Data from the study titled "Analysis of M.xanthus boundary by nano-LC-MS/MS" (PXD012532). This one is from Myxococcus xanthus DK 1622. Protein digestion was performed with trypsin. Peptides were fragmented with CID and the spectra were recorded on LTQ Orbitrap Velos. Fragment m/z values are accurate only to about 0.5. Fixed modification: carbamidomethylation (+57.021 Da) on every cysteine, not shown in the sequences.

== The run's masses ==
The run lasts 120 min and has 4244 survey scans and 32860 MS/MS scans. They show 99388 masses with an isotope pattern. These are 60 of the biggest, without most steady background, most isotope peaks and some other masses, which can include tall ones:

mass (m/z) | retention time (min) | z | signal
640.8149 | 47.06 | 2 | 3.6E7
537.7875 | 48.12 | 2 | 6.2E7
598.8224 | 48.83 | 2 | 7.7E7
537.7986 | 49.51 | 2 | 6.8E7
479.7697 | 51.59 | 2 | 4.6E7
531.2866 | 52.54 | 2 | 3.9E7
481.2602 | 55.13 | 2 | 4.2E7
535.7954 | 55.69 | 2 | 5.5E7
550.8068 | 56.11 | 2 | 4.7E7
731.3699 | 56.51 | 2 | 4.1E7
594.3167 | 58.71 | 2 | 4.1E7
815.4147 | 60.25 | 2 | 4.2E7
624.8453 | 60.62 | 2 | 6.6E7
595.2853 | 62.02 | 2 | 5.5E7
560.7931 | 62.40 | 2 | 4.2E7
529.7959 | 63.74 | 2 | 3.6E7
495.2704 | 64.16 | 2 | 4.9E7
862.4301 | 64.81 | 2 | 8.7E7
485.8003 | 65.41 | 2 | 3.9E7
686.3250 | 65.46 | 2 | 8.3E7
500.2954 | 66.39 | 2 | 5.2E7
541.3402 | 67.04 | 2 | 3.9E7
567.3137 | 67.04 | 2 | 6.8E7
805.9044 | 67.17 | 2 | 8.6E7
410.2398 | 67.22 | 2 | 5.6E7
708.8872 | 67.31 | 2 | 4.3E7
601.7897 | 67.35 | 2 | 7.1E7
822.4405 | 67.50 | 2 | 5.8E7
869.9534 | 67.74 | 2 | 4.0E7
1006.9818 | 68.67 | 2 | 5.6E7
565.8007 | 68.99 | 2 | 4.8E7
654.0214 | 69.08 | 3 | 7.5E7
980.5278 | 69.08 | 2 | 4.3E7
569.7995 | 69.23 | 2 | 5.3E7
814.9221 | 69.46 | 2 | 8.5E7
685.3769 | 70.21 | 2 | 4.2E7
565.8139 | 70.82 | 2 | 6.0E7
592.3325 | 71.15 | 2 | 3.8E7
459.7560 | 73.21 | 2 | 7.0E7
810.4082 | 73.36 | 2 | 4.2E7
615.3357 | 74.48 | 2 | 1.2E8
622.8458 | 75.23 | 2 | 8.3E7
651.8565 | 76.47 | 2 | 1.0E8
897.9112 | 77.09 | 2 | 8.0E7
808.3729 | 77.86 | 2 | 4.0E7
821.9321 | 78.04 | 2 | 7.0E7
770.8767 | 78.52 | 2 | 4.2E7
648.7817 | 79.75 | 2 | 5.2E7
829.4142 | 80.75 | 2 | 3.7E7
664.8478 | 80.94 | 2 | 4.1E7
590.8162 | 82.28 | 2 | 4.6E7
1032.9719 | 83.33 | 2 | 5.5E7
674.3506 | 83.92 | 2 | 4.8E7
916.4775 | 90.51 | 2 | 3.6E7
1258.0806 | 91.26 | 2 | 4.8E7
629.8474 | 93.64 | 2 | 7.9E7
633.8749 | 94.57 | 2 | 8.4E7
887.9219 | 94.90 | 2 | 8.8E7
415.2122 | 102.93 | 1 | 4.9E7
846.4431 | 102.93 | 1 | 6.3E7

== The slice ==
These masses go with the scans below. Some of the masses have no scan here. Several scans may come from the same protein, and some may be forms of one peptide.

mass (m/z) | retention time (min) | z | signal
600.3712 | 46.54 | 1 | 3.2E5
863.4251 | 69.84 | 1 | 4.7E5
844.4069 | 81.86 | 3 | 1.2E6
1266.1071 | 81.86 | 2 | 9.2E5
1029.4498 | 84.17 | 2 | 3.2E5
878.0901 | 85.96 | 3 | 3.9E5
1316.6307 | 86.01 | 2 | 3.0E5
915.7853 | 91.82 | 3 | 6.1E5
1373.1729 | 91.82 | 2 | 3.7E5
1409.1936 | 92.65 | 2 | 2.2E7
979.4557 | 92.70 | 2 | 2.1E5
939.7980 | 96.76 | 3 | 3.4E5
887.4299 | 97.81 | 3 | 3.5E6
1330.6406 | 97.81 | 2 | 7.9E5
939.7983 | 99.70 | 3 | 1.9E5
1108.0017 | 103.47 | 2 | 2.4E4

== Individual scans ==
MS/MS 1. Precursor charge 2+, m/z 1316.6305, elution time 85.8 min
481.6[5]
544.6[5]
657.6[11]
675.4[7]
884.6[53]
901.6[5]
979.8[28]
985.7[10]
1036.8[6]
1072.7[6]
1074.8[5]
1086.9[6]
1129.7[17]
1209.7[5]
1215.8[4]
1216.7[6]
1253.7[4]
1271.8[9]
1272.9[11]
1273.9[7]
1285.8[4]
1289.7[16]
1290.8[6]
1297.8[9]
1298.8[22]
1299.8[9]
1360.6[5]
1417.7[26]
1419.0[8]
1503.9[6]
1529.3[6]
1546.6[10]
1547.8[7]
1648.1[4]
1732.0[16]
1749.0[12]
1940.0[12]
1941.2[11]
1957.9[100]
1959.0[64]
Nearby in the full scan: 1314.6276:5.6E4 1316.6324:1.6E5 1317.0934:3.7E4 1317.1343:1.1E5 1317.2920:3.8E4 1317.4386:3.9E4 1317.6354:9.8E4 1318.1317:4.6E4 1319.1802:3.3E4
Suggested sequence: TLFEALPEGQEGACGSTPEEQLLR, fairly confident, 90%
From: a variant or close relative of TonB-dependent transporter Oar (oar, P38370)
Interpreted peaks:
- 884.6: y7
- 985.7: y8
- 1072.7: y9
- 1129.7: y10
- 1289.7: y11
- 1360.6: y12
- 1417.7: y13
- 1546.6: y14
- 1732.0: y16
- 1957.9: y18
- 979.8: y18 2+
- 1209.7: y22 2+
- 675.4: b6
- 901.6: b8
- 1215.8: b11
- 1272.9: b12
- 1503.9: b14
- 1648.1: b16
- 1749.0: b17
- 1271.8: y11-H2O
- 1940.0: y18-H2O
- 544.6: b5-H2O
- 657.6: b6-H2O
- 1273.9: b12 M+1
- 1290.8: y11 M+1
- 1547.8: y14 M+1
- 1959.0: y18 M+1

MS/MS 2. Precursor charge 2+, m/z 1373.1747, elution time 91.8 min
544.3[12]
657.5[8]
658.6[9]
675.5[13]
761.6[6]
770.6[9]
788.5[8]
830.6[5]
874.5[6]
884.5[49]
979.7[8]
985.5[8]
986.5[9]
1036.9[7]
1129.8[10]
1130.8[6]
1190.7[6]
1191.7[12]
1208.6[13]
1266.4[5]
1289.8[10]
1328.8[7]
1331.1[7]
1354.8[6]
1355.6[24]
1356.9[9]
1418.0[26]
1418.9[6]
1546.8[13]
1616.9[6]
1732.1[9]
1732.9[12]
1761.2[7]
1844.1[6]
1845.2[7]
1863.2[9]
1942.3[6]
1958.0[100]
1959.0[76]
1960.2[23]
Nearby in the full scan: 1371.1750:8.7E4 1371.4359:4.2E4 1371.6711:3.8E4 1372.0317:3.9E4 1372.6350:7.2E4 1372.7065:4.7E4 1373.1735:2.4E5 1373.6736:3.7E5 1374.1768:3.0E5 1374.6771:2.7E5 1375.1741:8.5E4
Relative to scan 1, the neutral mass is about 113.09 Da heavier. The peaks in common include that scan's y8, y10, y11, y13, y14, y16, y18 and y18 2+. Moved by the same mass, divided by the ion's charge: scan 1's b6 to 788.5 (b7 here), b11 to 1328.8 (b12 here), b14 to 1616.9 (b15 here), y22 2+ to 1266.4 (y23 2+ here).
Suggested sequence: LTLFEALPEGQEGACGSTPEEQLLR, confident, 99%
From: a variant or close relative of TonB-dependent transporter Oar (oar, P38370)
Interpreted peaks:
- 658.6: y5
- 884.5: y7
- 985.5: y8
- 1129.8: y10
- 1289.8: y11
- 1418.0: y13
- 1546.8: y14
- 1732.1: y16
- 1958.0: y18
- 979.7: y18 2+
- 1266.4: y23 2+
- 675.5: b6
- 788.5: b7
- 1328.8: b12
- 1616.9: b15
- 657.5: b6-H2O
- 770.6: b7-H2O
- 1942.3: b19-NH3
- 986.5: a9
- 1732.9: a17
- 1130.8: y10 M+1
- 1418.9: y13 M+1

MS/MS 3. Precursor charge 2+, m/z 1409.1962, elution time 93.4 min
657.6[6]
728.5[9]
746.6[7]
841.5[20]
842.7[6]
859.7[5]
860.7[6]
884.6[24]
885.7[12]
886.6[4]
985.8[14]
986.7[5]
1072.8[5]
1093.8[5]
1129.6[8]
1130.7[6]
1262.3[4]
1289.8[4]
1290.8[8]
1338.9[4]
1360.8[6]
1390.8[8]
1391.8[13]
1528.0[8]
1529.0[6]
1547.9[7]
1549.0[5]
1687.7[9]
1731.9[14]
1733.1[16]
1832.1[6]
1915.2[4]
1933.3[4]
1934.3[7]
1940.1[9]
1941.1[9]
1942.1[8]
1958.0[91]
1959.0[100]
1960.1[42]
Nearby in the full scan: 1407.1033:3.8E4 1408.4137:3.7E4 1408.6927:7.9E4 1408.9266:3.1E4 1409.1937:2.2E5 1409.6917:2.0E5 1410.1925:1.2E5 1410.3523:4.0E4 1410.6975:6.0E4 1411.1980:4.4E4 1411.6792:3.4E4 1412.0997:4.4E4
Suggested sequence: ALTLFEALPEGQEGACGSTPEEQLLR isolated at M+1, fairly confident, 90%
From: a variant or close relative of TonB-dependent transporter Oar (oar, P38370)
Interpreted peaks:
- 884.6: y7
- 985.8: y8
- 1072.8: y9
- 1129.6: y10
- 1289.8: y11
- 1360.8: y12
- 1731.9: y16
- 1958.0: y18
- 746.6: b7
- 859.7: b8
- 1528.0: b15
- 1687.7: b16
- 1832.1: b18
- 1940.1: y18-H2O
- 657.6: b6-H2O
- 728.5: b7-H2O
- 841.5: b8-H2O
- 842.7: b8-H2O M+1
- 885.7: y7 M+1
- 986.7: y8 M+1
- 1130.7: y10 M+1
- 1529.0: b15 M+1
- 1941.1: y18-H2O M+1
- 1959.0: y18 M+1

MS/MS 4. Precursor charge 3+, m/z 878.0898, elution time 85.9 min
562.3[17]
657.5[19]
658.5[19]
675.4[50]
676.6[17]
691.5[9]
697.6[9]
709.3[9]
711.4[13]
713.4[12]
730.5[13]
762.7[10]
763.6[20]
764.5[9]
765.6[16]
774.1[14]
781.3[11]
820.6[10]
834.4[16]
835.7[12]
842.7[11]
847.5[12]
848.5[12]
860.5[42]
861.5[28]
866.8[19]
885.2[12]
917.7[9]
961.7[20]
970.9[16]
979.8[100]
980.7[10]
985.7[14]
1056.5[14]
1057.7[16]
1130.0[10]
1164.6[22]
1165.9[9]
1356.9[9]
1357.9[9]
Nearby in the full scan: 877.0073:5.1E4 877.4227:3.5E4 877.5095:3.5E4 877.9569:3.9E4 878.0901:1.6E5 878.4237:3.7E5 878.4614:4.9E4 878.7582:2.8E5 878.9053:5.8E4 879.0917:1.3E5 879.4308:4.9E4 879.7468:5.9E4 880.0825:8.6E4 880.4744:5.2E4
Same neutral mass as scan 1, in a different charge state and at about the same time. Shared peaks include that scan's b6, y8 and y18 2+.
Suggested sequence: TLFEALPEGQEGACGSTPEEQLLR, fairly confident, 90%
From: a variant or close relative of TonB-dependent transporter Oar (oar, P38370)
Interpreted peaks:
- 985.7: y8
- 709.3: y13 2+
- 774.1: y14 2+
- 866.8: y16 2+
- 979.8: y18 2+
- 562.3: b5
- 675.4: b6
- 781.3: b15 2+
- 657.5: b6-H2O

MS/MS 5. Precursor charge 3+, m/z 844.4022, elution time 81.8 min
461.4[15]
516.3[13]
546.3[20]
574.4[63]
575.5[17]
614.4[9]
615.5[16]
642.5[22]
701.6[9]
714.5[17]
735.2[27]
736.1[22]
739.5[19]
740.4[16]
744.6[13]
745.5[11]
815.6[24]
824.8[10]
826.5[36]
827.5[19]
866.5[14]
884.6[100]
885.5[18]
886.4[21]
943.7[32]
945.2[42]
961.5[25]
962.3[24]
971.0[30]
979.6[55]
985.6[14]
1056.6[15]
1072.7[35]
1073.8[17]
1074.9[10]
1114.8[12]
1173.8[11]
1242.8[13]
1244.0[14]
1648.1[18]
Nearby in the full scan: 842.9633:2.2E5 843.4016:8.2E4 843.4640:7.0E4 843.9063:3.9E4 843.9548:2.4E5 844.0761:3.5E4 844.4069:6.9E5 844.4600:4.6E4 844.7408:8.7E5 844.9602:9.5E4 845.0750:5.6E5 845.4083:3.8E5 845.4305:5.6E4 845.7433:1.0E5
Compared with scan 1, this peptide measures about 101.06 Da lighter. The peaks in common include that scan's y7, y9 and y18 2+. Shifted by that mass: scan 1's b6 to 574.4 (b5 here), b11 to 1114.8 (b10 here).
Suggested sequence: LFEALPEGQEGACGSTPEEQLLR, fairly confident, 90%
From: a variant or close relative of TonB-dependent transporter Oar (oar, P38370)
Interpreted peaks:
- 884.6: y7
- 1072.7: y9
- 866.5: y16 2+
- 979.6: y18 2+
- 461.4: b4
- 574.4: b5
- 1114.8: b10
- 1242.8: b12
- 824.8: b16 2+
- 815.6: b16-H2O 2+
- 546.3: a5
- 985.6: y8 or b9
- 575.5: b5 M+1
- 885.5: y7 M+1
- 1073.8: y9 M+1

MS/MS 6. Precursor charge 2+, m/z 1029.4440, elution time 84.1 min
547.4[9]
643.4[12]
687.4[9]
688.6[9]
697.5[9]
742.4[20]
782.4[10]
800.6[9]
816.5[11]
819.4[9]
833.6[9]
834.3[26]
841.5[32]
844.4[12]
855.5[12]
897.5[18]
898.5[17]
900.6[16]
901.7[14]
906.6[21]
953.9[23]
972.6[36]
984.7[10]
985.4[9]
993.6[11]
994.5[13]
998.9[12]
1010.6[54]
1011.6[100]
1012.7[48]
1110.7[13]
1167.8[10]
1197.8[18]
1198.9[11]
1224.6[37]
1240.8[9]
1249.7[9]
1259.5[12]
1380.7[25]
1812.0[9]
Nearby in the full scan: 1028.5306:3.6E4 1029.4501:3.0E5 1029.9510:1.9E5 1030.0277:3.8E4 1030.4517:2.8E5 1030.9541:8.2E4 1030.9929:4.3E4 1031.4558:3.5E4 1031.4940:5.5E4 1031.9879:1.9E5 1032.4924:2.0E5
Suggested sequence: CPVTGYGVGGPGFMSDQTLD, fairly confident, 90%
From: a variant or close relative of TonB-dependent transporter Oar (oar, P38370)
Interpreted peaks:
- 1110.7: y10
- 1167.8: y11
- 1224.6: y12
- 834.3: b8
- 1249.7: b13
- 1812.0: b18
- 816.5: b8-H2O
- 1380.7: y14 or b14

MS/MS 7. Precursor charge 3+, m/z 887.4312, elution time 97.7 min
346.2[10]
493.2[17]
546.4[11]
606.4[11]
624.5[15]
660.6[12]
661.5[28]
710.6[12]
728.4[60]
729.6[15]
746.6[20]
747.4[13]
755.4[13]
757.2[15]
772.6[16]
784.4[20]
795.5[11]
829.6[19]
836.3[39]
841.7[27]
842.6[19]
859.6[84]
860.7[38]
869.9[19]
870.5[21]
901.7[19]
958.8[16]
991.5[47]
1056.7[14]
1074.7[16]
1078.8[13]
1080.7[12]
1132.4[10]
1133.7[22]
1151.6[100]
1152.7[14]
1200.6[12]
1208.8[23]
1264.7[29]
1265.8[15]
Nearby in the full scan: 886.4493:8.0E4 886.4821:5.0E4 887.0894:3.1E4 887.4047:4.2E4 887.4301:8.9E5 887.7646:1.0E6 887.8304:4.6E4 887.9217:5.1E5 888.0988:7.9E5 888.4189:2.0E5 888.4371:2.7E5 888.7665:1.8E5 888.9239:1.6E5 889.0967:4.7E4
Suggested sequence: ALTLFEALPEGQEGACGSTPEEQLL, fairly confident, 90%
From: a variant or close relative of TonB-dependent transporter Oar (oar, P38370)
Interpreted peaks:
- 728.4: y6
- 829.6: y7
- 1133.7: y10
- 546.4: b5
- 746.6: b7
- 859.6: b8
- 1208.8: b23 2+
- 710.6: y6-H2O
- 841.7: b8-H2O
- 842.6: b8-H2O M+1
- 860.7: b8 M+1

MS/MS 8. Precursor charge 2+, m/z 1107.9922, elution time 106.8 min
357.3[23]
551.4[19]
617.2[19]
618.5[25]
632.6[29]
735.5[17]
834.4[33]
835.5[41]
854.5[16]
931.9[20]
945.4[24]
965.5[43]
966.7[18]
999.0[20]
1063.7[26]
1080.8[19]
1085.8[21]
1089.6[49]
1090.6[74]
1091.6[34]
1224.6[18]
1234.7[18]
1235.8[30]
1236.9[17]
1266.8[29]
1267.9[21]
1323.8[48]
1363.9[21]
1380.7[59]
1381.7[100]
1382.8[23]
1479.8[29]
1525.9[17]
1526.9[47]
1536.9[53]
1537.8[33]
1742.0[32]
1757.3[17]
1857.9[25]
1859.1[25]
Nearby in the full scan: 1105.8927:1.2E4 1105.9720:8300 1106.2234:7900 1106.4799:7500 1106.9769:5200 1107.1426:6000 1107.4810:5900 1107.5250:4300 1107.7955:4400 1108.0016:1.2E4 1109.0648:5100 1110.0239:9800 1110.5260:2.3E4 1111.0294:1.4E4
Suggested sequence: unassigned

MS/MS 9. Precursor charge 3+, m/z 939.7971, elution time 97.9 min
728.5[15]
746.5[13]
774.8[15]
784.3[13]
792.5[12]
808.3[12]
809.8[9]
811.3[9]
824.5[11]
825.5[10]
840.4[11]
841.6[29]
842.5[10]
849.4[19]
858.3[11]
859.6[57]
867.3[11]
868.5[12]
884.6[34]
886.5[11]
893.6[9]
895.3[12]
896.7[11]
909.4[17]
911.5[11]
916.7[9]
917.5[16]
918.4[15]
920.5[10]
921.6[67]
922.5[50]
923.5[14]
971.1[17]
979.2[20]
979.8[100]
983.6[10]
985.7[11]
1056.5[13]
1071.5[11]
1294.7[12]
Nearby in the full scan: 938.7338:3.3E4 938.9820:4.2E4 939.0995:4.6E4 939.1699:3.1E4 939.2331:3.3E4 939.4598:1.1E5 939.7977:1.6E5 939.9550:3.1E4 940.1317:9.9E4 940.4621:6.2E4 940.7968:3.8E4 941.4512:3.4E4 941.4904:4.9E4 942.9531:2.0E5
Suggested sequence: ALTLFEALPEGQEGACGSTPEEQLLR isolated at M+1, tentative, 50%; ALTLFEALPEGQ(+0.98)EGACGSTPEEQLLR, doubtful, 10%
The extra dalton could be deamidation or an isotope peak.
From: a variant or close relative of TonB-dependent transporter Oar (oar, P38370), if the peptide is right
Interpreted peaks under the best match:
- 884.6: y7
- 985.7: y8
- 979.8: y18 2+
- 746.5: b7
- 859.6: b8
- 916.7: b18 2+
- 728.5: b7-H2O
- 841.6: b8-H2O
- 842.5: b8-H2O M+1

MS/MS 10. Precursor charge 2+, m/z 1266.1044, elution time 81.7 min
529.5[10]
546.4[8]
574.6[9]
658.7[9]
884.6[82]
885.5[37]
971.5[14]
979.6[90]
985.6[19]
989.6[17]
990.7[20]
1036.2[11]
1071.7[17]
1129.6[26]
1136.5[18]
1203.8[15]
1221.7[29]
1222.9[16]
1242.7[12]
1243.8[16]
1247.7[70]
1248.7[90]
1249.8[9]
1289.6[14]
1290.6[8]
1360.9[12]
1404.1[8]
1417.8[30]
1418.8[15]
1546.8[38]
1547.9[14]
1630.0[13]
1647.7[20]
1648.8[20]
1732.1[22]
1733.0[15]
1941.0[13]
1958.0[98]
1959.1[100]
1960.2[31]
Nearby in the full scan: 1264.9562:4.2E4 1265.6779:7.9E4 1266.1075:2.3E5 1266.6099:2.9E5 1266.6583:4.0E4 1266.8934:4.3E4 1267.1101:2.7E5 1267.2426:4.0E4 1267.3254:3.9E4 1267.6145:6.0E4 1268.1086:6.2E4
The same neutral mass as scan 5, at another charge and at about the same time. The peaks in common include scan 5's b5, b12, y7 and y18 2+.
Suggested sequence: LFEALPEGQEGACGSTPEEQLLR, confident, 99%
From: a variant or close relative of TonB-dependent transporter Oar (oar, P38370)
Interpreted peaks:
- 529.5: y4
- 658.7: y5
- 884.6: y7
- 1129.6: y10
- 1289.6: y11
- 1360.9: y12
- 1417.8: y13
- 1546.8: y14
- 1958.0: y18
- 979.6: y18 2+
- 1036.2: y19 2+
- 1071.7: y20 2+
- 574.6: b5
- 1242.7: b12
- 1647.7: b16
- 1941.0: y18-NH3
- 546.4: a5
- 985.6: b9 or y8
- 885.5: y7 M+1
- 1290.6: y11 M+1
- 1418.8: y13 M+1
- 1547.9: y14 M+1
- 1648.8: b16 M+1
- 1959.1: y18 M+1

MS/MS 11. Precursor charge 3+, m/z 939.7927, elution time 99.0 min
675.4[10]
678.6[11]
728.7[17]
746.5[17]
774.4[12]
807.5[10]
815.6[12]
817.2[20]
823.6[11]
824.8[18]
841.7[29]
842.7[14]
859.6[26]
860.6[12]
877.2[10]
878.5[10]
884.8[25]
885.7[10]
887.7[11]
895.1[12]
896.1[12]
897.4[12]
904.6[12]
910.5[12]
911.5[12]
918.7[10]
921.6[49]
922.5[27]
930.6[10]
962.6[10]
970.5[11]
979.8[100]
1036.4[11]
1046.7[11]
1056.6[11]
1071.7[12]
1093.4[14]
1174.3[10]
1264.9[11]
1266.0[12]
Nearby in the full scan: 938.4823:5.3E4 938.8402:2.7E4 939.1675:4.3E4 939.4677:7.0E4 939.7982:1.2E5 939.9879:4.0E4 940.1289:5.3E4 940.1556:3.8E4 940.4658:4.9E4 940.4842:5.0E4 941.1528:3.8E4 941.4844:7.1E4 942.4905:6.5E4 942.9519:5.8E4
Suggested sequence: ALTLFEALPEGQEGACGSTPEEQ(+0.98)LLR, doubtful, 20%; ALTLFEALPEGQEGACGSTPEEQLLR isolated at M+1, doubtful, 20%; ALTLFEALPEGQ(+0.98)EGACGSTPEEQLLR, doubtful, 10%
From: a variant or close relative of TonB-dependent transporter Oar (oar, P38370), if the peptide is right
Interpreted peaks under the best match:
- 774.4: y14 2+
- 979.8: y18 2+
- 1036.4: y19 2+
- 675.4: b6
- 746.5: b7
- 859.6: b8
- 860.6: b8 M+1

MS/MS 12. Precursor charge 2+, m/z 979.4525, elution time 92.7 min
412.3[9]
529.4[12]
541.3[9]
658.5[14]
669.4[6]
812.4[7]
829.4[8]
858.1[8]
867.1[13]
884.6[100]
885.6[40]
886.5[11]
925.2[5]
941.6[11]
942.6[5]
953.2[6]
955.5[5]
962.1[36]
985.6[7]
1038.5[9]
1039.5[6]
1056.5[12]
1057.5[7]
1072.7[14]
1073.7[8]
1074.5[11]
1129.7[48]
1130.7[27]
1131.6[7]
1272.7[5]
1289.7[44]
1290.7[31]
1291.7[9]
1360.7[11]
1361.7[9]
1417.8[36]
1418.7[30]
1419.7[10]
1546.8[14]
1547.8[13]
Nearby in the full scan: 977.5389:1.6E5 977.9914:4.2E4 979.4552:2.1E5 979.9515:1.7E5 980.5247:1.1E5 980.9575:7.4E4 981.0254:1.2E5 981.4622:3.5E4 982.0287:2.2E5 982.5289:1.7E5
Against scan 5, this peptide measures about 573.29 Da lighter. Recurring here: scan 5's y7 and y9. Moved by the same mass: that scan's b10 to 541.3 (b5 here), b12 to 669.4 (b7 here).
Suggested sequence: PEGQEGACGSTPEEQLLR, confident, 99%
From: a variant or close relative of TonB-dependent transporter Oar (oar, P38370)
Interpreted peaks:
- 529.4: y4
- 658.5: y5
- 884.6: y7
- 985.6: y8
- 1072.7: y9
- 1129.7: y10
- 1289.7: y11
- 1360.7: y12
- 1417.8: y13
- 1546.8: y14
- 412.3: b4
- 541.3: b5
- 669.4: b7
- 829.4: b8
- 1074.5: b11
- 812.4: b8-NH3
- 955.5: b10-H2O
- 1056.5: b11-H2O
- 885.6: y7 M+1
- 1073.7: y9 M+1
- 1130.7: y10 M+1
- 1290.7: y11 M+1
- 1361.7: y12 M+1
- 1418.7: y13 M+1
- 1547.8: y14 M+1

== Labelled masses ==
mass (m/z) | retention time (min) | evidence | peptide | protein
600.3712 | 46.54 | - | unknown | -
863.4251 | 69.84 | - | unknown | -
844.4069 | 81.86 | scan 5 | LFEALPEGQEGACGSTPEEQLLR | a variant or close relative of oar
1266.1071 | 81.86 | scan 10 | LFEALPEGQEGACGSTPEEQLLR | a variant or close relative of oar
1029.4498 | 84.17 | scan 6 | CPVTGYGVGGPGFMSDQTLD | a variant or close relative of oar
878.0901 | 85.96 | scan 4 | TLFEALPEGQEGACGSTPEEQLLR | a variant or close relative of oar
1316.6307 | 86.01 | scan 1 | TLFEALPEGQEGACGSTPEEQLLR | a variant or close relative of oar
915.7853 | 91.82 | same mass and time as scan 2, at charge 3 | LTLFEALPEGQEGACGSTPEEQLLR | a variant or close relative of oar
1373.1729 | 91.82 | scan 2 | LTLFEALPEGQEGACGSTPEEQLLR | a variant or close relative of oar
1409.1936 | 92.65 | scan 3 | ALTLFEALPEGQEGACGSTPEEQLLR isolated at M+1 | a variant or close relative of oar
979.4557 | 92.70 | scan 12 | PEGQEGACGSTPEEQLLR | a variant or close relative of oar
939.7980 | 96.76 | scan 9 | ALTLFEALPEGQEGACGSTPEEQLLR isolated at M+1 (only a guess) | a variant or close relative of oar, if the peptide is right
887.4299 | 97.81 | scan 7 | ALTLFEALPEGQEGACGSTPEEQLL | a variant or close relative of oar
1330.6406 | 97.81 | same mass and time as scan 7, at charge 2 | ALTLFEALPEGQEGACGSTPEEQLL | a variant or close relative of oar
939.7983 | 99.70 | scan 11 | ALTLFEALPEGQEGACGSTPEEQ(+0.98)LLR (only a guess) | a variant or close relative of oar, if the peptide is right
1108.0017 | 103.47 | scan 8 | unknown | -

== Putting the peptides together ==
- Scans 1, 2, 3, 4, 5, 6, 7, 10 and 12: 7 peptides of TonB-dependent transporter Oar (oar, P38370) or of its close relatives. Scans 9 and 11 may belong here too.